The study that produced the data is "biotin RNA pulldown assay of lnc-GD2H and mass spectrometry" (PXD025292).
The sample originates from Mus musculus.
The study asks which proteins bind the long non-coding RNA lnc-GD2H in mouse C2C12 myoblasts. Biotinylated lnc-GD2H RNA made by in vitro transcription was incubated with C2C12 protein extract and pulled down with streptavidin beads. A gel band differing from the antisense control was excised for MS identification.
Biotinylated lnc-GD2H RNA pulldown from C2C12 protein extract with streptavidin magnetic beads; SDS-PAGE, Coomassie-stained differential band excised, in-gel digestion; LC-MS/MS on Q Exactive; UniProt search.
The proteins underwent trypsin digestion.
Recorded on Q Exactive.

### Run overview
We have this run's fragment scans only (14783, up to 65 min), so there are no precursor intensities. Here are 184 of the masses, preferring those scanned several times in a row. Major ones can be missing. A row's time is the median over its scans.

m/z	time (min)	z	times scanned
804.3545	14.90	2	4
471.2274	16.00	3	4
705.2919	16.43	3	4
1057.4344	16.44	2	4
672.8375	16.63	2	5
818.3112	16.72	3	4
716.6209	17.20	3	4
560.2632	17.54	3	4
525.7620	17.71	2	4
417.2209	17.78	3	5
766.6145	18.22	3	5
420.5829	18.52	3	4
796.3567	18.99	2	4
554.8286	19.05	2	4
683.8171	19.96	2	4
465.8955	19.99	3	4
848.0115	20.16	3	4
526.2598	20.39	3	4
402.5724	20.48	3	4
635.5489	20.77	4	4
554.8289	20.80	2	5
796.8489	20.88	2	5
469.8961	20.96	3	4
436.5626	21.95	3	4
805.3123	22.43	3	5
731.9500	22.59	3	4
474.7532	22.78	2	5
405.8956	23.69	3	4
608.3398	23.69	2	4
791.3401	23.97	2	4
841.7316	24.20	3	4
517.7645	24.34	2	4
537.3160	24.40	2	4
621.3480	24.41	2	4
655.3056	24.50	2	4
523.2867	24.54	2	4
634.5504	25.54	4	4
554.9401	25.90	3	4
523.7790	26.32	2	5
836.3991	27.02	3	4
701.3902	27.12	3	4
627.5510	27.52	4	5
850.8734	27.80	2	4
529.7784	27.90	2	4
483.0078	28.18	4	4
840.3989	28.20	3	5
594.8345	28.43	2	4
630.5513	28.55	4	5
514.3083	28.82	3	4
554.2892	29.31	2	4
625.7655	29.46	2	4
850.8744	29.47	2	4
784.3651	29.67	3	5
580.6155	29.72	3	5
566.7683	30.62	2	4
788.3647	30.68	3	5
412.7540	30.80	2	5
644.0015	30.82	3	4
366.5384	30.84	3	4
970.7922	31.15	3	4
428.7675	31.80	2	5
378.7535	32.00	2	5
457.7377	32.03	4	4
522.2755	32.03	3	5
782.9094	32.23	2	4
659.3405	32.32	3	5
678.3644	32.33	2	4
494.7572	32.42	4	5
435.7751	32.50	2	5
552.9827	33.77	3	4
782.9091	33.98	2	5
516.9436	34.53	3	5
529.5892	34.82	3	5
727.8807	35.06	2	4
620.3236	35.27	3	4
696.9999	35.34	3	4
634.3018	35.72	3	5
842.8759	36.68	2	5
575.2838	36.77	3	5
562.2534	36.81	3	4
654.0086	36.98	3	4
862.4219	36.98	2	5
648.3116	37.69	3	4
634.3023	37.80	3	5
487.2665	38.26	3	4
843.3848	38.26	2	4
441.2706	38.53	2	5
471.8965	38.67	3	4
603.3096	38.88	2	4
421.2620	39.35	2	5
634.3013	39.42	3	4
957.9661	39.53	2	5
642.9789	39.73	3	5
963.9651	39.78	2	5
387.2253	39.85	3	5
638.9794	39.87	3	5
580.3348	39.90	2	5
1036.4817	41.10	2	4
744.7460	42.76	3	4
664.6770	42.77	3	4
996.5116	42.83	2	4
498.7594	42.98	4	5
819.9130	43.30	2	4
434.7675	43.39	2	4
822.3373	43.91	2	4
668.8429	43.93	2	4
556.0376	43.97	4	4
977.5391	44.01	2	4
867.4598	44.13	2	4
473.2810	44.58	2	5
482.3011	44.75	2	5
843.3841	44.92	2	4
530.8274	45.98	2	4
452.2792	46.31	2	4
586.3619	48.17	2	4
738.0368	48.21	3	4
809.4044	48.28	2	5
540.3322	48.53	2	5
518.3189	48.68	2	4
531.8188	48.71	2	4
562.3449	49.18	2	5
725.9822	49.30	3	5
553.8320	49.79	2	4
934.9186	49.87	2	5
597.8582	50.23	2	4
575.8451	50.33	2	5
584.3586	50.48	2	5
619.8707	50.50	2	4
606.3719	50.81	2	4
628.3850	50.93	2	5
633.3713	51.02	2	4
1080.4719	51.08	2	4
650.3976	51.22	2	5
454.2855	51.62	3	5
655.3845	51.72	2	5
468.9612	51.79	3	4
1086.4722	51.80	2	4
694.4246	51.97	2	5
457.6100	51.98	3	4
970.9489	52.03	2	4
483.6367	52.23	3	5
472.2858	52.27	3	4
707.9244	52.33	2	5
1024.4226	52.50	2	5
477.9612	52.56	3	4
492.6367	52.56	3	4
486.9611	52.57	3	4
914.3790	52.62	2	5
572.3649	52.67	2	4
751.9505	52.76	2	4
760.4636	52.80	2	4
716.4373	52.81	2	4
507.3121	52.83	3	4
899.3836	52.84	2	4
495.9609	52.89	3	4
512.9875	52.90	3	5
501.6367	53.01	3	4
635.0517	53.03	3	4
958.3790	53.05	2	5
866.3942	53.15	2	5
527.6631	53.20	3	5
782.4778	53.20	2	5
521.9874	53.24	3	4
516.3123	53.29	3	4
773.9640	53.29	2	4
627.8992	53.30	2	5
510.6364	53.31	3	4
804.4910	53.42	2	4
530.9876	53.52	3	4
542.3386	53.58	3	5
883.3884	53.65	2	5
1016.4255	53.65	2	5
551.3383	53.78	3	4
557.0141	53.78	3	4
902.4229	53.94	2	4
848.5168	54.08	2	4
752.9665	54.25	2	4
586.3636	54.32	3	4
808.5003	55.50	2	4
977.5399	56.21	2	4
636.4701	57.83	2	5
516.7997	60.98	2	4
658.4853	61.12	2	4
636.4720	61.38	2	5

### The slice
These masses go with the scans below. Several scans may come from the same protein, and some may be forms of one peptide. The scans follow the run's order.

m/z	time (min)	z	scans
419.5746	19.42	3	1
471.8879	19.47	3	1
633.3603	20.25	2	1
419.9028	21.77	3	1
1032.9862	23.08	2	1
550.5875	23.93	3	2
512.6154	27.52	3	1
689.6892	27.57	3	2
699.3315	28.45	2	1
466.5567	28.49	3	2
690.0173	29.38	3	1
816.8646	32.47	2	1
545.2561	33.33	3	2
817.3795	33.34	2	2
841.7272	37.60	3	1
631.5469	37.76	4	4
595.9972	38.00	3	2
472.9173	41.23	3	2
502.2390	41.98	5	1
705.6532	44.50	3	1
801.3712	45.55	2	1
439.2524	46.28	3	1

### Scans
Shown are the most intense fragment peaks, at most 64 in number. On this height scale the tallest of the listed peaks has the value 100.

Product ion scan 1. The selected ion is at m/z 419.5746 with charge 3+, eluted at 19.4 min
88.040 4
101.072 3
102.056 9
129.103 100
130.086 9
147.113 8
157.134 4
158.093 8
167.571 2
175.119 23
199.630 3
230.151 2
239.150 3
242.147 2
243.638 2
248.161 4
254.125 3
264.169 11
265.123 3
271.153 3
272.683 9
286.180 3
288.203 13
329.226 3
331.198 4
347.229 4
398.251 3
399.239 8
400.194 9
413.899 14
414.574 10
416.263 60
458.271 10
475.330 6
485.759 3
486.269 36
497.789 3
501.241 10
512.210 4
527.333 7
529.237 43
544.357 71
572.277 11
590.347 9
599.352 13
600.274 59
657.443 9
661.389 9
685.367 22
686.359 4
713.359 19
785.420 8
What each peak is: {"175.12": "y1 +R", "288.20": "y2 +L", "416.26": "y3 +Q", "544.36": "y4 +K", "272.68": "y4 2+", "657.44": "y5 +I", "329.23": "y5 2+", "271.15": "b2 +NR", "400.19": "b3 +E", "529.24": "b4 +E", "265.12": "b4 2+", "600.27": "b5 +A", "713.36": "b6 +I", "158.09": "y1-NH3", "398.25": "y3-H2O", "399.24": "y3-NH3", "527.33": "y4-NH3", "264.17": "y4-NH3 2+", "254.13": "b2-NH3", "512.21": "b4-NH3", "501.24": "a4", "572.28": "a5", "685.37": "a6", "413.90": "precursor-NH3 3+", "101.07": "immonium Q", "102.06": "immonium E"}
Ranking:
#1 NREEAIKQLR (confidence 0.99)
Protein: Myosin-9 (Myh9, Q8VDD5)

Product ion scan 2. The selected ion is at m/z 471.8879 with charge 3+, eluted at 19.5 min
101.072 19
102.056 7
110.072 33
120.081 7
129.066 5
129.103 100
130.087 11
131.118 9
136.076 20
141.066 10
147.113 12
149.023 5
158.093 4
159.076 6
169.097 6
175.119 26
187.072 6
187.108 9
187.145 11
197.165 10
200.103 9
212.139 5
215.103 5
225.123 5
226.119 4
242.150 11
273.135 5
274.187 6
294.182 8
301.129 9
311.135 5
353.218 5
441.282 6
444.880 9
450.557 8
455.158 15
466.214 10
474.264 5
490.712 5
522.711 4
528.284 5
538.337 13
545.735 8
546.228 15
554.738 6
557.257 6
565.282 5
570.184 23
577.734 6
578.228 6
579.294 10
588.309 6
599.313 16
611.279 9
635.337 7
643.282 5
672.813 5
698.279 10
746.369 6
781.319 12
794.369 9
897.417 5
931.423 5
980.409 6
What each peak is: {"175.12": "y1 +R", "455.16": "y3 +C(mmts)M", "570.18": "y4 +D", "698.28": "y5 +K", "522.71": "y8 2+ +AQM(ox)", "643.28": "y10 2+ +LQ", "441.28": "b4", "158.09": "y1-NH3", "781.32": "y6-CH4SO", "980.41": "y8-CH4SO", "490.71": "y8-CH4SO 2+", "577.73": "y9-H2O 2+", "578.23": "y9-NH3 2+", "611.28": "y10-CH4SO 2+", "353.22": "b3-NH3", "212.14": "b4-H2O 2+", "450.56": "precursor-CH4SO 3+", "466.21": "precursor-NH3 3+", "101.07": "immonium Q"}
Ranking:
#1 KLQAQM(ox)KDC(mmts)MR (confidence 0.99)
Protein: Myosin-9 (Myh9, Q8VDD5)

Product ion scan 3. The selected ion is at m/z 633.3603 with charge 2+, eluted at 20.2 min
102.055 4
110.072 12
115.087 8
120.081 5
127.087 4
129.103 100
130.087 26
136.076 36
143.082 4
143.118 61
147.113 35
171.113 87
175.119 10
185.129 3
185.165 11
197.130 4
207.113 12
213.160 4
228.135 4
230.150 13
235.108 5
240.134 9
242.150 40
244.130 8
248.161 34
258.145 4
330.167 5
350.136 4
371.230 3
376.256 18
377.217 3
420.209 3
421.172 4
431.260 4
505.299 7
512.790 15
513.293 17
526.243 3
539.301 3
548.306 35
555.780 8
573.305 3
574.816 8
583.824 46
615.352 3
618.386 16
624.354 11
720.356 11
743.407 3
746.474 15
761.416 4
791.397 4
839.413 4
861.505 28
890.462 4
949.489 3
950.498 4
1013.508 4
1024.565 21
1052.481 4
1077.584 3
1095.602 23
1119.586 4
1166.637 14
What each peak is: {"147.11": "y1 +K", "248.16": "y2 +T", "376.26": "y3 +K", "505.30": "y4 +E", "618.39": "y5 +L", "746.47": "y6 +K", "861.51": "y7 +D", "431.26": "y7 2+", "1024.57": "y8 +Y", "512.79": "y8 2+", "1095.60": "y9 +A", "548.31": "y9 2+", "1166.64": "y10 +A", "583.82": "y10 2+", "171.11": "b2 +VA", "242.15": "b3 +A", "761.42": "b7", "890.46": "b8 +E", "129.10": "y1-H2O", "130.09": "y1-NH3", "230.15": "y2-H2O", "1077.58": "y9-H2O", "539.30": "y9-H2O 2+", "574.82": "y10-H2O 2+", "743.41": "b7-H2O", "143.12": "a2", "624.35": "precursor-H2O 2+", "115.09": "AA-CO internal", "143.08": "AA internal", "207.11": "AY-CO internal", "235.11": "AY internal", "240.13": "EK-H2O internal", "244.13": "DK internal", "258.15": "EK internal", "350.14": "AYD internal", "371.23": "KLE internal", "421.17": "AAYD internal", "102.06": "immonium E", "136.08": "immonium Y", "513.29": "y8 2+ M+1"}
Ranking:
#1 VAAYDKLEKTK (confidence 0.99)
Protein: Myosin-9 (Myh9, Q8VDD5)

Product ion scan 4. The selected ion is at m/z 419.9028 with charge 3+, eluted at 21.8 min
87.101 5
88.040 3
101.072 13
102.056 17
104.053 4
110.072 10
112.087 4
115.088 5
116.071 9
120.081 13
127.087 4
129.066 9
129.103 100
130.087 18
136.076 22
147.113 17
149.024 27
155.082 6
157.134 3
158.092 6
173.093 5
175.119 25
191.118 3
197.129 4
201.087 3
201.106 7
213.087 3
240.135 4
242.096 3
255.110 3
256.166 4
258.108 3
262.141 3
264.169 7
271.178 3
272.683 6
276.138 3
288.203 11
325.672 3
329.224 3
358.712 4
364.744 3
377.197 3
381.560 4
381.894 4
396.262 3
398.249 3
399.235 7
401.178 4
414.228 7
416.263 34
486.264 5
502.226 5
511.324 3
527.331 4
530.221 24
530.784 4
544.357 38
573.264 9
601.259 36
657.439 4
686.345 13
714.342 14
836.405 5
Against scan 1, the neutral mass is about 0.98 Da heavier. Shared peaks include scan 1's y1, y2, y3, y4, y4 2+, y5 and y5 2+. Shifted by that mass: that scan's b3 to 401.18, b4 to 530.22, b5 to 601.26, b6 to 714.34.
What each peak is: {"175.12": "y1 +R", "288.20": "y2 +L", "416.26": "y3 +Q", "544.36": "y4 +K", "272.68": "y4 2+", "657.44": "y5 +I", "329.22": "y5 2+", "364.74": "y6 2+ +A", "381.56": "y9 3+ +REE", "401.18": "b3 +N(deam)RE", "530.22": "b4 +E", "601.26": "b5 +A", "714.34": "b6 +I", "158.09": "y1-NH3", "271.18": "y2-NH3", "398.25": "y3-H2O", "399.24": "y3-NH3", "527.33": "y4-NH3", "264.17": "y4-NH3 2+", "255.11": "b2-NH3", "88.04": "a1", "502.23": "a4", "573.26": "a5", "686.35": "a6", "414.23": "precursor-NH3 3+", "101.07": "immonium Q", "102.06": "immonium E", "112.09": "immonium R-NH3", "381.89": "y9 3+ M+1"}
Ranking:
#1 N(deam)REEAIKQLR (confidence 0.99)
Protein: Myosin-9 (Myh9, Q8VDD5)

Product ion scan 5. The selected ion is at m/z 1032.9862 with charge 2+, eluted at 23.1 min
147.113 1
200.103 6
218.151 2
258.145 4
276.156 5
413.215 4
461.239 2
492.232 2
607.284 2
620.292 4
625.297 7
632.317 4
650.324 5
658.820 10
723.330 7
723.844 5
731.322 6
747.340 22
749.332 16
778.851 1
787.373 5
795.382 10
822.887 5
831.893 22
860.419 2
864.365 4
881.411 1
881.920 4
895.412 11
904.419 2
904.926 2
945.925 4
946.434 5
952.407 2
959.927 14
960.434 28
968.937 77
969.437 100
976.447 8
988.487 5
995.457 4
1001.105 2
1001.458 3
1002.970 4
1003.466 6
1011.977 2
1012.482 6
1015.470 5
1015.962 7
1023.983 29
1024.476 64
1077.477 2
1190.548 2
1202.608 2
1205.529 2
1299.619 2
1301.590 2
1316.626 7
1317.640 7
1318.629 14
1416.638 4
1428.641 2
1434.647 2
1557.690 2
What each peak is: {"147.11": "y1 +K", "276.16": "y2 +E", "492.23": "y4 +SE", "620.29": "y5 +Q", "749.33": "y6 +E", "864.37": "y7 +D", "1077.48": "y9 +GR", "1205.53": "y10 +Q", "1318.63": "y11 +L", "795.38": "y13 2+ +RD", "200.10": "b2 +AQ", "632.32": "b5 +FER", "747.34": "b6 +D", "860.42": "b7 +L", "988.49": "b8 +Q", "1316.63": "b11 +GRD", "658.82": "b11 2+", "787.37": "b13 2+ +EQ", "895.41": "b15 2+ +SE", "959.93": "b16 2+ +E", "258.15": "y2-H2O", "731.32": "y6-H2O", "1301.59": "y11-NH3", "1416.64": "y12-NH3", "1299.62": "b11-NH3", "1428.64": "b12-NH3", "778.85": "b13-NH3 2+", "1023.98": "precursor-H2O 2+", "1024.48": "precursor-NH3 2+", "960.43": "b16 2+ M+1", "1317.64": "b11 M+1"}
Ranking:
#1 AQFERDLQGRDEQSEEK (confidence 0.99)
Protein: Myosin-9 (Myh9, Q8VDD5)

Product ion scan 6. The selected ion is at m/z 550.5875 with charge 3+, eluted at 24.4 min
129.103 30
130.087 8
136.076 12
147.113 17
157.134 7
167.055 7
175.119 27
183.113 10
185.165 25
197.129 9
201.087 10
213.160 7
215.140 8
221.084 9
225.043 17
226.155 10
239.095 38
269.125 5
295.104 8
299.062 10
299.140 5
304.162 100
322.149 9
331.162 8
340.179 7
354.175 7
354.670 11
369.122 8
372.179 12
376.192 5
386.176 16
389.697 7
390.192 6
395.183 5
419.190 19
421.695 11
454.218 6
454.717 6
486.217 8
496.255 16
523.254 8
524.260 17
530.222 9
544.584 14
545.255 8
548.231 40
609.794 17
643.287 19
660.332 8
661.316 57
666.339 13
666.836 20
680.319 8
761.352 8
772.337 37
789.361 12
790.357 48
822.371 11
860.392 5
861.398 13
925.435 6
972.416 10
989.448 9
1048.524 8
What each peak is: {"175.12": "y1 +R", "304.16": "y2 +E", "419.19": "y3 +D", "548.23": "y4 +E", "661.32": "y5 +L", "331.16": "y5 2+", "790.36": "y6 +E", "861.40": "y7 +A", "761.35": "y12 2+", "789.36": "b6", "395.18": "b6 2+", "860.39": "b7 +A", "989.45": "b8 +E", "530.22": "y4-H2O", "496.26": "b4-NH3", "643.29": "b5-NH3", "322.15": "b5-NH3 2+", "772.34": "b6-NH3", "386.18": "b6-H2O 2+", "421.70": "b7-H2O 2+", "925.44": "b8-CH4SO", "972.42": "b8-NH3", "486.22": "b8-H2O 2+", "544.58": "precursor-H2O 3+", "201.09": "EA internal", "372.18": "ELE internal"}
Ranking:
#1 QVREM(ox)EAELEDER (confidence 0.99)
Protein: Myosin-9 (Myh9, Q8VDD5)

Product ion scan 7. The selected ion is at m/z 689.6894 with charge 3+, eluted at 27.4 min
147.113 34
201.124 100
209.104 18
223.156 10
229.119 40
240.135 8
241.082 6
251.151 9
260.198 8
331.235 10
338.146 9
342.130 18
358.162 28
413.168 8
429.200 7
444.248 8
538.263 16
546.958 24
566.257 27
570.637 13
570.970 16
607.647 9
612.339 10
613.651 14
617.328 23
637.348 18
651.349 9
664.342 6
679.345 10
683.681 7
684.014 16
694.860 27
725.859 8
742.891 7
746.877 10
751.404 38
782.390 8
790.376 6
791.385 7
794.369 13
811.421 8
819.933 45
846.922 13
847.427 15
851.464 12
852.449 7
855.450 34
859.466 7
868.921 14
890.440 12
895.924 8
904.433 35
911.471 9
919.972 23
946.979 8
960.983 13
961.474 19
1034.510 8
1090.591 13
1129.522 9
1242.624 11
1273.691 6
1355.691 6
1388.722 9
What each peak is: {"147.11": "y1 +K", "260.20": "y2 +I", "331.24": "y3 +A", "859.47": "y7", "1273.69": "y11", "637.35": "y11 2+", "1388.72": "y12 +D", "694.86": "y12 2+", "751.40": "y13 2+ +I", "819.93": "y14 2+ +H", "855.45": "y15 2+ +A", "570.64": "y15 3+", "919.97": "y16 2+ +E", "613.65": "y16 3+", "229.12": "b2 +DL", "358.16": "b3 +E", "429.20": "b4 +A", "566.26": "b5 +H", "679.35": "b6 +I", "794.37": "b7 +D", "868.92": "b15 2+", "904.43": "b16 2+ +A", "960.98": "b17 2+ +I", "742.89": "y13-NH3 2+", "811.42": "y14-NH3 2+", "895.92": "b16-NH3 2+", "201.12": "a2", "538.26": "a5", "651.35": "a6", "683.68": "precursor-H2O 3+", "684.01": "precursor-NH3 3+", "209.10": "AH internal", "223.16": "HI-CO internal", "251.15": "HI internal", "338.15": "EAH internal", "570.97": "y15 3+ M+1"}
Ranking:
#1 DLEAHIDTANKNREEAIK (confidence 0.99)
Protein: Myosin-9 (Myh9, Q8VDD5)

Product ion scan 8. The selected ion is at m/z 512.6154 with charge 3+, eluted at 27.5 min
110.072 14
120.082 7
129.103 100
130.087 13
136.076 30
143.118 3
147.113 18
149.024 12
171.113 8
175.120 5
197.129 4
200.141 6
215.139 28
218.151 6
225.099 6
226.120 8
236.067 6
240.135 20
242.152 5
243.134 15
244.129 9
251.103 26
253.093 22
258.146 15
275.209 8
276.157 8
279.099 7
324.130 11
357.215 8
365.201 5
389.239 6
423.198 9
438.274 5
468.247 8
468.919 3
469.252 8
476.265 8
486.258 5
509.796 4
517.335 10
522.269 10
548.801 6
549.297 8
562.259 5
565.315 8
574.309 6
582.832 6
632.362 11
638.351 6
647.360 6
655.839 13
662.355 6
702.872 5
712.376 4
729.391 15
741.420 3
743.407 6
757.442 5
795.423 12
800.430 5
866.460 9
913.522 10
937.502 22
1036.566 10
What each peak is: {"147.11": "y1 +K", "276.16": "y2 +E", "389.24": "y3 +L", "517.34": "y4 +K", "632.36": "y5 +D", "795.42": "y6 +Y", "866.46": "y7 +A", "937.50": "y8 +A", "469.25": "y8 2+", "1036.57": "y9 +V", "582.83": "y10 2+ +K", "647.36": "y11 2+ +E", "243.13": "b2 +LE", "741.42": "b7", "574.31": "b10 2+ +YDK", "129.10": "y1-H2O", "130.09": "y1-NH3", "258.15": "y2-H2O", "638.35": "y11-H2O 2+", "702.87": "y12-H2O 2+", "215.14": "a2", "242.15": "VAA internal", "357.22": "EKV internal", "486.26": "EEKV internal", "136.08": "immonium Y"}
Ranking:
#1 LEEKVAAYDKLEK (confidence 0.99)
Protein: Myosin-9 (Myh9, Q8VDD5)
Looks chimeric with: DHAVVVGVYRPPPK, charge 3, m/z 511.96; its peaks: b2 253.09, b3 324.13, b4 423.20, y4 438.27, b5 522.27, y6 757.44, y8 913.52

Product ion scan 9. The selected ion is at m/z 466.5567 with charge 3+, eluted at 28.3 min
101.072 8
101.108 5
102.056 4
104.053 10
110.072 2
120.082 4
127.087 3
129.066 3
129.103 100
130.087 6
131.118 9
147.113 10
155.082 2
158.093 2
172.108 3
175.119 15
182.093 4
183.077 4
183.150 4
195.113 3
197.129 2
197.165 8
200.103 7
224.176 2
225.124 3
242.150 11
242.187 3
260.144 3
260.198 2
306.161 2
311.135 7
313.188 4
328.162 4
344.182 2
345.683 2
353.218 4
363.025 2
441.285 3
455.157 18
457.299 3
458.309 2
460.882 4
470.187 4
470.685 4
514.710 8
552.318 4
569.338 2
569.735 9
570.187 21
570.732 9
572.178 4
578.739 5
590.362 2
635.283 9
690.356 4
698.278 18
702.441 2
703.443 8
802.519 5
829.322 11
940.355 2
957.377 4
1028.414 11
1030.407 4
Against scan 2, the neutral mass is about 15.99 Da lighter. The peaks in common include that scan's b4, y1, y3, y4 and y5. Moved by the same mass, divided by the ion's charge: scan 2's y8 2+ to 514.71, y10 2+ to 635.28.
What each peak is: {"175.12": "y1 +R", "306.16": "y2 +M", "455.16": "y3 +C(mmts)", "570.19": "y4 +D", "698.28": "y5 +K", "829.32": "y6 +M", "957.38": "y7 +Q", "1028.41": "y8 +A", "514.71": "y8 2+", "578.74": "y9 2+ +Q", "635.28": "y10 2+ +L", "242.19": "b2 +KL", "441.29": "b4 +QA", "569.34": "b5 +Q", "158.09": "y1-NH3", "940.36": "y7-NH3", "470.19": "y7-H2O 2+", "470.69": "y7-NH3 2+", "569.74": "y9-H2O 2+", "224.18": "b2-H2O", "353.22": "b3-NH3", "552.32": "b5-NH3", "101.11": "a1", "460.88": "precursor-NH3 3+", "172.11": "QA-CO internal", "200.10": "QA internal", "242.15": "LQ internal", "260.14": "MK internal", "313.19": "LQA internal", "328.16": "QAQ internal", "101.07": "immonium Q", "104.05": "immonium M"}
Ranking:
#1 KLQAQMKDC(mmts)MR (confidence 0.99)
Protein: Myosin-9 (Myh9, Q8VDD5)

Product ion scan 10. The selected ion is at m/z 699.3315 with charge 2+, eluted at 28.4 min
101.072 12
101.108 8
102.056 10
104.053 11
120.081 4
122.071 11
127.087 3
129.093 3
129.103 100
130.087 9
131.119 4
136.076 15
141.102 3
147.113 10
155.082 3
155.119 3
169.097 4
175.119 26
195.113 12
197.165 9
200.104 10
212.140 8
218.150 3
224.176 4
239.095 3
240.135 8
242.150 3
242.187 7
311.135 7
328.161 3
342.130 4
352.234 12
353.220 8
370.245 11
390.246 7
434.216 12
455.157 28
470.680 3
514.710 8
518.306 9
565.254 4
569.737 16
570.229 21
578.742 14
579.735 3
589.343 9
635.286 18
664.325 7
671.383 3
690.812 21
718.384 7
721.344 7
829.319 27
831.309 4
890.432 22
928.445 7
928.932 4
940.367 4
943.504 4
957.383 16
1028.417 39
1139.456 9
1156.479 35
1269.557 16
Same neutral mass as scan 9, at another charge and at about the same time. Shared peaks include that scan's y1, y3, y6, y7, y8, y8 2+, y9 2+ and y10 2+.
What each peak is: {"175.12": "y1 +R", "455.16": "y3 +C(mmts)M", "829.32": "y6 +MKD", "957.38": "y7 +Q", "1028.42": "y8 +A", "514.71": "y8 2+", "1156.48": "y9 +Q", "578.74": "y9 2+", "1269.56": "y10 +L", "635.29": "y10 2+", "242.19": "b2 +KL", "370.25": "b3 +Q", "943.50": "b8", "470.68": "y7-NH3 2+", "1139.46": "y9-NH3", "569.74": "y9-H2O 2+", "570.23": "y9-NH3 2+", "224.18": "b2-H2O", "352.23": "b3-H2O", "353.22": "b3-NH3", "101.11": "a1", "690.81": "precursor-NH3 2+", "200.10": "QA internal", "242.15": "LQ internal", "328.16": "QAQ internal", "101.07": "immonium Q", "104.05": "immonium M"}
Ranking:
#1 KLQAQMKDC(mmts)MR (confidence 0.99)
Protein: Myosin-9 (Myh9, Q8VDD5)

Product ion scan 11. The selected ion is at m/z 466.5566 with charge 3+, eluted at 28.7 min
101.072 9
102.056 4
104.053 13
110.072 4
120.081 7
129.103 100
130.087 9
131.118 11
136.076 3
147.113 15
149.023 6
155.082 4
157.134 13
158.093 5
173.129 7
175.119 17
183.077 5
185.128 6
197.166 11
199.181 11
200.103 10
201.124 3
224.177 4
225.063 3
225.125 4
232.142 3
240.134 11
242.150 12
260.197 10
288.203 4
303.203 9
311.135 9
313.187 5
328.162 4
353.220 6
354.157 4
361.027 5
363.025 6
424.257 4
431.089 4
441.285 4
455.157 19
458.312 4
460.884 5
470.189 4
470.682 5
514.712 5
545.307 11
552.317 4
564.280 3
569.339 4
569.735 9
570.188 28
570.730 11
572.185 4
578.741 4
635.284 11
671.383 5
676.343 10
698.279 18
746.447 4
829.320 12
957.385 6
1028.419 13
Same precursor as scan 9 and at about the same time. Recurring here: scan 9's y4, y5, y6, y7, y8, y8 2+, y9 2+ and y10 2+.
What each peak is: {"175.12": "y1 +R", "455.16": "y3 +C(mmts)M", "570.19": "y4 +D", "698.28": "y5 +K", "829.32": "y6 +M", "957.39": "y7 +Q", "1028.42": "y8 +A", "514.71": "y8 2+", "578.74": "y9 2+ +Q", "635.28": "y10 2+ +L", "441.29": "b4", "569.34": "b5 +Q", "158.09": "y1-NH3", "470.19": "y7-H2O 2+", "470.68": "y7-NH3 2+", "569.74": "y9-H2O 2+", "224.18": "b2-H2O", "353.22": "b3-NH3", "424.26": "b4-NH3", "552.32": "b5-NH3", "460.88": "precursor-NH3 3+", "313.19": "LQA internal", "328.16": "QAQ internal", "101.07": "immonium Q", "104.05": "immonium M"}
Ranking:
#1 KLQAQMKDC(mmts)MR (confidence 0.99)
Protein: Myosin-9 (Myh9, Q8VDD5)

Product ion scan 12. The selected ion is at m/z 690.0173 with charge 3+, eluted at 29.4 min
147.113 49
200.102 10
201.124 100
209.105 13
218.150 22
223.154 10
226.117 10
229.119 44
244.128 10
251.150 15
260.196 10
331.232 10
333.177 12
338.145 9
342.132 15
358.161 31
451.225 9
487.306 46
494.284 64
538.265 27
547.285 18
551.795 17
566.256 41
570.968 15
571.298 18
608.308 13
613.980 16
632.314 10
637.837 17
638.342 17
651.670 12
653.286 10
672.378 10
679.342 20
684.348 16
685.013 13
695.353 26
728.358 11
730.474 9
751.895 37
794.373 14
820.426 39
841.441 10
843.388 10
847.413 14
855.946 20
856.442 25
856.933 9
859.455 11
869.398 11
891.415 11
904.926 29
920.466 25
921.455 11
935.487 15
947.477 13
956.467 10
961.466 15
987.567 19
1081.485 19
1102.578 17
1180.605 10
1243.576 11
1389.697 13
Against scan 7, the neutral mass is about 0.98 Da heavier. The peaks in common include that scan's b3, b5, b6, b7, y1, y2, y3 and y7. Shifted by that mass, divided by the ion's charge: that scan's b15 2+ to 869.40, b16 2+ to 904.93, b17 2+ to 961.47, y11 2+ to 637.84, y12 to 1389.70.
What each peak is: {"147.11": "y1 +K", "260.20": "y2 +I", "331.23": "y3 +A", "859.46": "y7", "987.57": "y8 +K", "494.28": "y8 2+", "1102.58": "y9 +N(deam)", "551.80": "y9 2+", "637.84": "y11 2+ +TA", "1389.70": "y12 +D", "695.35": "y12 2+", "751.90": "y13 2+ +I", "820.43": "y14 2+ +H", "855.95": "y15 2+ +A", "570.97": "y15 3+", "920.47": "y16 2+ +E", "613.98": "y16 3+", "651.67": "y17 3+ +L", "229.12": "b2 +DL", "358.16": "b3 +E", "566.26": "b5 +AH", "679.34": "b6 +I", "794.37": "b7 +D", "1081.49": "b10 +TAN(deam)", "869.40": "b15 2+", "904.93": "b16 2+ +A", "961.47": "b17 2+ +I", "841.44": "y7-H2O", "201.12": "a2", "538.27": "a5", "684.35": "precursor-NH3 3+", "209.11": "AH internal", "223.15": "HI-CO internal", "244.13": "N(deam)K internal", "251.15": "HI internal", "338.15": "EAH internal", "571.30": "y15 3+ M+1", "638.34": "y11 2+ M+1", "856.44": "y15 2+ M+1"}
Ranking:
#1 DLEAHIDTAN(deam)KNREEAIK (confidence 0.99)
Protein: Myosin-9 (Myh9, Q8VDD5)

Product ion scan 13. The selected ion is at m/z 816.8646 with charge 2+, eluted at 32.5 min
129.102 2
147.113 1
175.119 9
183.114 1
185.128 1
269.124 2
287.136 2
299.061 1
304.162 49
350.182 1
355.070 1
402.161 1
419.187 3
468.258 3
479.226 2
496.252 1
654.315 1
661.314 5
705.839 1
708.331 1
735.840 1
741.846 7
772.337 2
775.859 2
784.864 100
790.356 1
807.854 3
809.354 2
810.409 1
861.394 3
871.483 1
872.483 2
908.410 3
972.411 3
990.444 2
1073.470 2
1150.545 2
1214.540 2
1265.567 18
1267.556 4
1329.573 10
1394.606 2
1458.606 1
Against scan 6, the neutral mass is about 17.03 Da lighter. Recurring here: that scan's y1, y2, y3, y5, y6 and y7. Shifted by that mass: scan 6's b6 to 772.34, b8 to 972.41.
What each peak is: {"175.12": "y1 +R", "304.16": "y2 +E", "419.19": "y3 +D", "661.31": "y5 +LE", "790.36": "y6 +E", "861.39": "y7 +A", "990.44": "y8 +E", "496.25": "b4", "772.34": "b6 +M(ox)E", "972.41": "b8 +AE", "1214.54": "b10 +LE", "1329.57": "b11 +D", "1458.61": "b12 +E", "287.14": "y2-NH3", "402.16": "y3-NH3", "1073.47": "y9-CH4SO", "350.18": "b3-NH3", "479.23": "b4-NH3", "708.33": "b6-CH4SO", "908.41": "b8-CH4SO", "1150.55": "b10-CH4SO", "1265.57": "b11-CH4SO", "1394.61": "b12-CH4SO", "183.11": "a2", "468.26": "a4", "784.86": "precursor-CH4SO 2+", "807.85": "precursor-H2O 2+"}
Ranking:
#1 (pyro)-QVREM(ox)EAELEDER (confidence 0.99)
Protein: Myosin-9 (Myh9, Q8VDD5)

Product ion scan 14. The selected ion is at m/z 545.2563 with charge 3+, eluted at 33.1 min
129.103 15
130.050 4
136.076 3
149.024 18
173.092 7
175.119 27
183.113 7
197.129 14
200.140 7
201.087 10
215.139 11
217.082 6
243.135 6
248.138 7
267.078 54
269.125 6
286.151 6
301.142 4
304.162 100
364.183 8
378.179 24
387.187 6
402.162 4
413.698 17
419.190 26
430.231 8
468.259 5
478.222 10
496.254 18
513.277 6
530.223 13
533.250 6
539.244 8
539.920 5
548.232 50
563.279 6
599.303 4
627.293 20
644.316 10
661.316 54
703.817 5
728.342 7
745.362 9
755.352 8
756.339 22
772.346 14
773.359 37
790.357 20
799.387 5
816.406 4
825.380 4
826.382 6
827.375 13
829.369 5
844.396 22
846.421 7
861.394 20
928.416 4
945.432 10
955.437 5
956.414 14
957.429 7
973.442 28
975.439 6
Compared with scan 6, the neutral mass is about 15.99 Da lighter. The peaks in common include scan 6's y1, y2, y3, y4, y5, y6 and y7. Shifted by that mass, divided by the ion's charge: that scan's b6 to 773.36, b6 2+ to 387.19, b7 to 844.40, b8 to 973.44.
What each peak is: {"175.12": "y1 +R", "304.16": "y2 +E", "419.19": "y3 +D", "548.23": "y4 +E", "661.32": "y5 +L", "790.36": "y6 +E", "861.39": "y7 +A", "703.82": "y11 2+", "513.28": "b4", "644.32": "b5 +M", "773.36": "b6 +E", "387.19": "b6 2+", "844.40": "b7 +A", "973.44": "b8 +E", "286.15": "y2-H2O", "402.16": "y3-NH3", "530.22": "y4-H2O", "772.35": "y6-H2O", "496.25": "b4-NH3", "248.14": "b4-H2O 2+", "627.29": "b5-NH3", "755.35": "b6-H2O", "756.34": "b6-NH3", "378.18": "b6-H2O 2+", "826.38": "b7-H2O", "827.38": "b7-NH3", "413.70": "b7-H2O 2+", "955.44": "b8-H2O", "956.41": "b8-NH3", "478.22": "b8-H2O 2+", "200.14": "a2", "745.36": "a6", "816.41": "a7", "539.24": "precursor-H2O 3+", "173.09": "EA-CO internal", "201.09": "EA internal", "215.14": "EL-CO internal", "243.14": "EL internal"}
Ranking:
#1 QVREMEAELEDER (confidence 0.99)
Protein: Myosin-9 (Myh9, Q8VDD5)

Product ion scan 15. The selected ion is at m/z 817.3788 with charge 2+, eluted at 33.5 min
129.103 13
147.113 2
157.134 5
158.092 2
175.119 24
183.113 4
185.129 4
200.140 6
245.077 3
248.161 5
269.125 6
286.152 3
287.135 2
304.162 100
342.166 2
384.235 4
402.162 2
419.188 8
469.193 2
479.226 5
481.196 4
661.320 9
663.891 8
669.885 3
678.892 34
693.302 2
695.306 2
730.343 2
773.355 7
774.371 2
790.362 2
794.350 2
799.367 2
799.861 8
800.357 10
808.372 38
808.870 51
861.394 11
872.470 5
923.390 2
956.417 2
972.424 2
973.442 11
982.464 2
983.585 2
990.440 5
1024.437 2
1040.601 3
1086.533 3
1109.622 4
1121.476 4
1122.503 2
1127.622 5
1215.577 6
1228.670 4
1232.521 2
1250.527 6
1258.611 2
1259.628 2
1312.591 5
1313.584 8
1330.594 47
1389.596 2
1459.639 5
Same neutral mass as scan 14, in a different charge state and at about the same time. Shared peaks include that scan's b6, b8, y1, y2, y3, y5, y6 and y7.
What each peak is: {"175.12": "y1 +R", "304.16": "y2 +E", "419.19": "y3 +D", "661.32": "y5 +LE", "790.36": "y6 +E", "861.39": "y7 +A", "990.44": "y8 +E", "1121.48": "y9 +M", "1250.53": "y10 +E", "384.24": "b3 +QVR", "773.36": "b6 +EME", "973.44": "b8 +AE", "1086.53": "b9 +L", "1215.58": "b10 +E", "1330.59": "b11 +D", "1459.64": "b12 +E", "158.09": "y1-NH3", "286.15": "y2-H2O", "287.14": "y2-NH3", "402.16": "y3-NH3", "972.42": "y8-H2O", "1232.52": "y10-H2O", "1389.60": "y11-NH3", "695.31": "y11-NH3 2+", "956.42": "b8-NH3", "1312.59": "b11-H2O", "1313.58": "b11-NH3", "200.14": "a2", "808.37": "precursor-H2O 2+", "808.87": "precursor-NH3 2+", "245.08": "ED internal"}
Ranking:
#1 QVREMEAELEDER (confidence 0.99)
Protein: Myosin-9 (Myh9, Q8VDD5)

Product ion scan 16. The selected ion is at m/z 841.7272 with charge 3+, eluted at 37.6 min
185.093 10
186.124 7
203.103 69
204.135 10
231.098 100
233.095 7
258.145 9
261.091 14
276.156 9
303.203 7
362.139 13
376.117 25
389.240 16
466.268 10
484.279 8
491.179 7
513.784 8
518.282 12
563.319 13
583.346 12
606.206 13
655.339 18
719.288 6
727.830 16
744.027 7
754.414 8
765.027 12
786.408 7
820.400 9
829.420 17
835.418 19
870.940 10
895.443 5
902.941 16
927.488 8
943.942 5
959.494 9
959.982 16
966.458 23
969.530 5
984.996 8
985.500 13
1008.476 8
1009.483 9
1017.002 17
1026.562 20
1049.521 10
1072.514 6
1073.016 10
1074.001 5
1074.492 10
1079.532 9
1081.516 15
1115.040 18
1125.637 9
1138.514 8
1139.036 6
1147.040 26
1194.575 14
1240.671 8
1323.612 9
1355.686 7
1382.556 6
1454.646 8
What each peak is: {"276.16": "y2 +EK", "389.24": "y3 +L", "518.28": "y4 +E", "655.34": "y5 +H", "754.41": "y6 +V", "969.53": "y8 +KS", "1026.56": "y9 +G", "513.78": "y9 2+", "1125.64": "y10 +V", "563.32": "y10 2+", "1240.67": "y11 +D", "1355.69": "y12 +D", "829.42": "y15 2+ +SSK", "902.94": "y16 2+ +M(ox)", "959.49": "y17 2+ +L", "1017.00": "y18 2+ +D", "1081.52": "y19 2+ +E", "1147.04": "y20 2+ +M", "765.03": "y20 3+", "231.10": "b2 +TE", "362.14": "b3 +M", "491.18": "b4 +E", "606.21": "b5 +D", "719.29": "b6 +L", "258.15": "y2-H2O", "870.94": "y16-CH4SO 2+", "927.49": "y17-CH4SO 2+", "985.00": "y18-CH4SO 2+", "1008.48": "y18-NH3 2+", "1049.52": "y19-CH4SO 2+", "1072.51": "y19-H2O 2+", "1073.02": "y19-NH3 2+", "1115.04": "y20-CH4SO 2+", "1138.51": "y20-NH3 2+", "203.10": "a2", "186.12": "GK internal", "233.10": "EM-CO internal", "261.09": "EM internal", "376.12": "MED internal", "985.50": "y18-CH4SO 2+ M+1"}
Ranking:
#1 TEMEDLM(ox)SSKDDVGKSVHELEK (confidence 0.99)
Protein: Myosin-9 (Myh9, Q8VDD5)

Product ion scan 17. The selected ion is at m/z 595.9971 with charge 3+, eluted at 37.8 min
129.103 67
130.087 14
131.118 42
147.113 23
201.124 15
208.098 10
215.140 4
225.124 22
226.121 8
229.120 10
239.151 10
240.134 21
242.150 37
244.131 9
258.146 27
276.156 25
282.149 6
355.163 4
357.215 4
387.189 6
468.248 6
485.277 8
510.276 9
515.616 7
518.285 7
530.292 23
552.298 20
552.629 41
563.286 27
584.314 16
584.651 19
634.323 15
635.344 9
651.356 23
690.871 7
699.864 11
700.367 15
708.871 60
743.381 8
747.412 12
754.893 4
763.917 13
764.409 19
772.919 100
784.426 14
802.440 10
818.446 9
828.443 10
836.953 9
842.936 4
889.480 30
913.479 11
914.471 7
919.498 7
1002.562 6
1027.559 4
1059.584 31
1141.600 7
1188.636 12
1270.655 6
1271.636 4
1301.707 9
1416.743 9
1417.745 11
What each peak is: {"147.11": "y1 +K", "276.16": "y2 +E", "518.29": "y4 +LE", "802.44": "y6 +QR", "889.48": "y7 +S", "1002.56": "y8 +L", "1059.58": "y9 +G", "530.29": "y9 2+", "1188.64": "y10 +E", "1301.71": "y11 +L", "651.36": "y11 2+", "1416.74": "y12 +D", "708.87": "y12 2+", "772.92": "y13 2+ +K", "515.62": "y13 3+", "836.95": "y14 2+ +Q", "242.15": "b2 +LQ", "485.28": "b4 +KD", "784.43": "b7 +LEG", "129.10": "y1-H2O", "130.09": "y1-NH3", "258.15": "y2-H2O", "387.19": "y3-H2O", "699.86": "y12-H2O 2+", "700.37": "y12-NH3 2+", "763.92": "y13-H2O 2+", "764.41": "y13-NH3 2+", "828.44": "y14-NH3 2+", "225.12": "b2-NH3", "468.25": "b4-NH3", "747.41": "b13-NH3 2+", "201.12": "LS internal", "229.12": "DL internal", "244.13": "KD internal", "357.22": "KDL internal", "1417.75": "y12 M+1"}
Ranking:
#1 LQKDLEGLSQRLEEK (confidence 0.99)
Protein: Myosin-9 (Myh9, Q8VDD5)

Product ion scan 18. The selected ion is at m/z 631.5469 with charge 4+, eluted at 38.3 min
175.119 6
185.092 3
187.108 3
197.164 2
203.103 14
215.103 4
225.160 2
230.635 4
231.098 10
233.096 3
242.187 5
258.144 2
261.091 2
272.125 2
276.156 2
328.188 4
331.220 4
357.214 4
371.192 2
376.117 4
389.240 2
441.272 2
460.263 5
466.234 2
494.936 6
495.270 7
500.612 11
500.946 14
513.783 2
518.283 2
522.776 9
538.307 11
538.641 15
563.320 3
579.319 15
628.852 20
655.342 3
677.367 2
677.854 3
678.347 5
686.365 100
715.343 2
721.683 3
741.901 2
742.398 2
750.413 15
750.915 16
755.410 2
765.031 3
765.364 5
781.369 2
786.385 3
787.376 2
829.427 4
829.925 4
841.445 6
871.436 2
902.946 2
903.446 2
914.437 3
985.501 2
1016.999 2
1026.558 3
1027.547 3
Same neutral mass as scan 16, in a different charge state. Shared peaks include scan 16's y5, y9, y9 2+, y10 2+, y15 2+, y16 2+, y18 2+ and y20 3+.
What each peak is: {"276.16": "y2 +EK", "389.24": "y3 +L", "518.28": "y4 +E", "655.34": "y5 +H", "841.45": "y7 +SV", "1026.56": "y9 +GK", "513.78": "y9 2+", "563.32": "y10 2+ +V", "678.35": "y12 2+ +DD", "742.40": "y13 2+ +K", "495.27": "y13 3+", "829.43": "y15 2+ +SS", "902.95": "y16 2+ +M(ox)", "1017.00": "y18 2+ +DL", "765.03": "y20 3+ +ME", "231.10": "b2 +TE", "258.14": "y2-H2O", "203.10": "a2", "765.36": "y20 3+ M+1", "829.93": "y15 2+ M+1", "903.45": "y16 2+ M+1"}
Ranking:
#1 TEMEDLM(ox)SSKDDVGKSVHELEK (confidence 0.98)
Protein: Myosin-9 (Myh9, Q8VDD5)

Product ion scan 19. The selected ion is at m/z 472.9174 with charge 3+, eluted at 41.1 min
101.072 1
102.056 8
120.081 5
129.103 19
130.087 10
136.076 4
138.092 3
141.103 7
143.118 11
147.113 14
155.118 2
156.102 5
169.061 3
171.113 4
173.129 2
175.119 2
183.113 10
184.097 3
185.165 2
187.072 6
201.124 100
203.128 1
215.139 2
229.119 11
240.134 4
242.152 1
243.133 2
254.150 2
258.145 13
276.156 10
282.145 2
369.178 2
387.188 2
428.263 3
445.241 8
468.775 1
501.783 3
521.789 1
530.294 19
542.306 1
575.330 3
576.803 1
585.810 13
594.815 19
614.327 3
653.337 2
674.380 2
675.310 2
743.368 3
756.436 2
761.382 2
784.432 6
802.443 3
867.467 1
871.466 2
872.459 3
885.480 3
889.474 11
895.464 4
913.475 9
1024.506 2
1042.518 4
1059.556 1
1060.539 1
Relative to scan 17, this peptide measures about 369.24 Da lighter. The peaks in common include that scan's y1, y2, y6, y7 and y9 2+.
What each peak is: {"147.11": "y1 +K", "276.16": "y2 +E", "674.38": "y5 +RLE", "802.44": "y6 +Q", "889.47": "y7 +S", "445.24": "y7 2+", "501.78": "y8 2+ +L", "530.29": "y9 2+ +G", "594.82": "y10 2+ +E", "229.12": "b2 +DL", "129.10": "y1-H2O", "130.09": "y1-NH3", "258.15": "y2-H2O", "387.19": "y3-H2O", "784.43": "y6-H2O", "871.47": "y7-H2O", "585.81": "y10-H2O 2+", "201.12": "a2", "143.12": "GL-CO internal", "169.06": "EG-H2O internal", "171.11": "GL internal", "187.07": "EG internal", "215.14": "LE-CO internal", "243.13": "LE internal", "101.07": "immonium Q", "102.06": "immonium E"}
Ranking:
#1 DLEGLSQRLEEK (confidence 0.99)
Protein: Myosin-9 (Myh9, Q8VDD5)

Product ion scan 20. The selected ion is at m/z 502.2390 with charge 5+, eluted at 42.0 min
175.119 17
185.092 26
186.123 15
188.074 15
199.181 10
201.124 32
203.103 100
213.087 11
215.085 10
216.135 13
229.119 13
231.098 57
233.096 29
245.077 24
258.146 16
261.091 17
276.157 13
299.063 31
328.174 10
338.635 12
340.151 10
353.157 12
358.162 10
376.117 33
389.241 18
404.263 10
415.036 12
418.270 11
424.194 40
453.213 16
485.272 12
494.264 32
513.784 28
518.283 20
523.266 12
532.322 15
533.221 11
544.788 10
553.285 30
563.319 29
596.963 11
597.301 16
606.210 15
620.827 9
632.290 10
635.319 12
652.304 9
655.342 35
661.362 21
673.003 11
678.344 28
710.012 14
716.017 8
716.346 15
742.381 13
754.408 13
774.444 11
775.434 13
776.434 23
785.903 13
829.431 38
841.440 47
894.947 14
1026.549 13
Against scan 18, the neutral mass is about 16.00 Da lighter. Recurring here: that scan's y4, y5, y7, y9, y9 2+, y10 2+, y12 2+ and y15 2+. Moved by the same mass, divided by the ion's charge: scan 18's y16 2+ to 894.95.
What each peak is: {"276.16": "y2 +EK", "389.24": "y3 +L", "518.28": "y4 +E", "655.34": "y5 +H", "328.17": "y5 2+", "754.41": "y6 +V", "841.44": "y7 +S", "485.27": "y8 2+ +K", "1026.55": "y9 +G", "513.78": "y9 2+", "563.32": "y10 2+ +V", "620.83": "y11 2+ +D", "678.34": "y12 2+ +D", "785.90": "y14 2+ +SK", "829.43": "y15 2+ +S", "553.29": "y15 3+", "894.95": "y16 2+ +M", "596.96": "y16 3+", "673.00": "y18 3+ +DL", "716.02": "y19 3+ +E", "231.10": "b2 +TE", "606.21": "b5 +MED", "258.15": "y2-H2O", "213.09": "b2-H2O", "203.10": "a2", "186.12": "GK internal", "201.12": "DL-CO internal", "216.14": "SK internal", "229.12": "DL internal", "233.10": "EM-CO internal", "245.08": "ED internal", "261.09": "EM internal", "340.15": "EDL-H2O internal", "358.16": "EDL internal", "376.12": "MED internal", "453.21": "SVHE internal", "597.30": "y16 3+ M+1", "716.35": "y19 3+ M+1"}
Ranking:
#1 TEMEDLMSSKDDVGKSVHELEK (confidence 0.99)
Protein: Myosin-9 (Myh9, Q8VDD5)

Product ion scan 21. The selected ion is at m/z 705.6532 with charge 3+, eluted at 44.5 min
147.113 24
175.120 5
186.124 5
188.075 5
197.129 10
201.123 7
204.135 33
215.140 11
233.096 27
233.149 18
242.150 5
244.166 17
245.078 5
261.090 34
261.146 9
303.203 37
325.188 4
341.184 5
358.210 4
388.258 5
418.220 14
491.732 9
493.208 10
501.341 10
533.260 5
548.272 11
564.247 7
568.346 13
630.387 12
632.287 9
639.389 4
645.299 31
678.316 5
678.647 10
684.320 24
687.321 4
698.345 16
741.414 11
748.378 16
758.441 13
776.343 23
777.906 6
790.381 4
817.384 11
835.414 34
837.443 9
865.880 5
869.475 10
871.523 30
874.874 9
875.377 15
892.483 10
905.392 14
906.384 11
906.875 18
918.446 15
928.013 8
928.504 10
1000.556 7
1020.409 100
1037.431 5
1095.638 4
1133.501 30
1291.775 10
What each peak is: {"147.11": "y1 +K", "204.14": "y2 +G", "303.20": "y3 +V", "533.26": "y5 +DD", "748.38": "y7 +SK", "835.41": "y8 +S", "491.73": "y9 2+ +M(ox)", "548.27": "y10 2+ +L", "645.30": "b5", "776.34": "b6 +M", "905.39": "b7 +E", "1020.41": "b8 +D", "1133.50": "b9 +L", "906.88": "b15 2+", "186.12": "y2-H2O", "684.32": "precursor-CH4SO 3+", "233.10": "EM-CO internal", "245.08": "ED internal", "261.09": "EM internal"}
Ranking:
#1 (pyro)-QFRTEMEDLM(ox)SSKDDVGK (confidence 0.99)
Protein: Myosin-9 (Myh9, Q8VDD5)

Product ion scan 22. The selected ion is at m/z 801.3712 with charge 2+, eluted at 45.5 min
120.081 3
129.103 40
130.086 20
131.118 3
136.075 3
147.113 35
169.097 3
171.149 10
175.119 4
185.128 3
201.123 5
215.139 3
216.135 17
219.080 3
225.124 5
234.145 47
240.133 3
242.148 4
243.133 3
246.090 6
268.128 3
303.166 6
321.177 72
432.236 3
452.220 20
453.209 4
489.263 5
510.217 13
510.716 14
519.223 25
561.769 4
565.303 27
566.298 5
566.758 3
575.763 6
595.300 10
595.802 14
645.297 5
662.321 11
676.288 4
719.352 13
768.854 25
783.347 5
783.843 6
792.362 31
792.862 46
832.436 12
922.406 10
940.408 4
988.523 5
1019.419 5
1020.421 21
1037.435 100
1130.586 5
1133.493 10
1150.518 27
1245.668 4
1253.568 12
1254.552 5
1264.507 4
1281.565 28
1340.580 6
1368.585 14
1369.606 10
What each peak is: {"147.11": "y1 +K", "234.15": "y2 +S", "321.18": "y3 +S", "452.22": "y4 +M", "565.30": "y5 +L", "940.41": "y8 +MED", "432.24": "b3 +QFR", "662.32": "b5 +TE", "922.41": "b7 +ME", "1037.44": "b8 +D", "519.22": "b8 2+", "1150.52": "b9 +L", "575.76": "b9 2+", "1281.57": "b10 +M", "1368.59": "b11 +S", "129.10": "y1-H2O", "130.09": "y1-NH3", "216.14": "y2-H2O", "303.17": "y3-H2O", "645.30": "b5-NH3", "1019.42": "b8-H2O", "1020.42": "b8-NH3", "510.22": "b8-H2O 2+", "510.72": "b8-NH3 2+", "1133.49": "b9-NH3", "566.76": "b9-H2O 2+", "676.29": "b11-NH3 2+", "1253.57": "a10", "792.36": "precursor-H2O 2+", "792.86": "precursor-NH3 2+", "219.08": "MS internal", "120.08": "immonium F"}
Ranking:
#1 QFRTEMEDLMSSK (confidence 0.99)
Protein: Myosin-9 (Myh9, Q8VDD5)

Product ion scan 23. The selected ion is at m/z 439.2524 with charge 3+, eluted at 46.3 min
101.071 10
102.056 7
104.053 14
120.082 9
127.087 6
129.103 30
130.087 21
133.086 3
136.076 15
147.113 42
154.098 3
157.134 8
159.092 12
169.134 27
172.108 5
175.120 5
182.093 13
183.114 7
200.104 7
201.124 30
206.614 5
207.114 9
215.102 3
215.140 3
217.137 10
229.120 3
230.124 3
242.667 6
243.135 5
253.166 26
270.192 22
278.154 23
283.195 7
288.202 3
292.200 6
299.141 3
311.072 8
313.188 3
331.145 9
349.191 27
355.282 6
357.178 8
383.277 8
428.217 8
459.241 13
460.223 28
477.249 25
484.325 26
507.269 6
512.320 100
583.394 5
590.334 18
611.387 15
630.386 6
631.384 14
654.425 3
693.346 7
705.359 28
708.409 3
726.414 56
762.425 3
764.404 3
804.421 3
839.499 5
What each peak is: {"147.11": "y1 +K", "278.15": "y2 +M", "349.19": "y3 +A", "477.25": "y4 +Q", "590.33": "y5 +L", "705.36": "y6 +N(deam)", "804.42": "y7 +V", "270.19": "b2 +LR", "383.28": "b3 +L", "512.32": "b4 +E", "611.39": "b5 +V", "726.41": "b6 +N(deam)", "839.50": "b7 +L", "129.10": "y1-H2O", "130.09": "y1-NH3", "459.24": "y4-H2O", "460.22": "y4-NH3", "253.17": "b2-NH3", "127.09": "b2-NH3 2+", "708.41": "b6-H2O", "355.28": "a3", "484.33": "a4", "583.39": "a5", "172.11": "QA-CO internal", "200.10": "QA internal", "201.12": "EV-CO internal", "215.10": "VN(deam) internal", "215.14": "LE-CO internal", "229.12": "EV internal", "243.14": "LE internal", "313.19": "LQA internal", "331.15": "QAM internal", "357.18": "N(deam)LQ internal", "428.22": "N(deam)LQA internal", "101.07": "immonium Q", "102.06": "immonium E", "104.05": "immonium M"}
Ranking:
#1 LRLEVN(deam)LQAMK (confidence 0.99)
Protein: Myosin-9 (Myh9, Q8VDD5)

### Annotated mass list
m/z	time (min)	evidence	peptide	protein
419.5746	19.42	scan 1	NREEAIKQLR	Myh9
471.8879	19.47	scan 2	KLQAQM(ox)KDC(mmts)MR	Myh9
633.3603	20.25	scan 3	VAAYDKLEKTK	Myh9
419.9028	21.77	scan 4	N(deam)REEAIKQLR	Myh9
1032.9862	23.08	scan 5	AQFERDLQGRDEQSEEK	Myh9
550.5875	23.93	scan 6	QVREM(ox)EAELEDER	Myh9
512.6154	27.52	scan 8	LEEKVAAYDKLEK	Myh9
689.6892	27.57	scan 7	DLEAHIDTANKNREEAIK	Myh9
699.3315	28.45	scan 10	KLQAQMKDC(mmts)MR	Myh9
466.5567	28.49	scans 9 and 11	KLQAQMKDC(mmts)MR	Myh9
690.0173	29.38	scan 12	DLEAHIDTAN(deam)KNREEAIK	Myh9
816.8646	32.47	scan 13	(pyro)-QVREM(ox)EAELEDER	Myh9
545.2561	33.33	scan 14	QVREMEAELEDER	Myh9
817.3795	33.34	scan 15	QVREMEAELEDER	Myh9
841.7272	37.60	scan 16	TEMEDLM(ox)SSKDDVGKSVHELEK	Myh9
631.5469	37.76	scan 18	TEMEDLM(ox)SSKDDVGKSVHELEK	Myh9
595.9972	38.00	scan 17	LQKDLEGLSQRLEEK	Myh9
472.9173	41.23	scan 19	DLEGLSQRLEEK	Myh9
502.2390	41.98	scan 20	TEMEDLMSSKDDVGKSVHELEK	Myh9
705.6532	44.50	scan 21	(pyro)-QFRTEMEDLM(ox)SSKDDVGK	Myh9
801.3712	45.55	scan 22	QFRTEMEDLMSSK	Myh9
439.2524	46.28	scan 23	LRLEVN(deam)LQAMK	Myh9

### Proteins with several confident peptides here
- Scans 1, 2, 3, 4, 5, 6, 7, 8, 9, 10, 11, 12, 13, 14, 15, 16, 17, 18, 19, 20, 21, 22 and 23: 13 peptides of Myosin-9 (Myh9, Q8VDD5). These scans cover residues 1390-1415, 1501-1525, 1556-1583, 1590-1602 and 1621-1652 of its 1960 residues.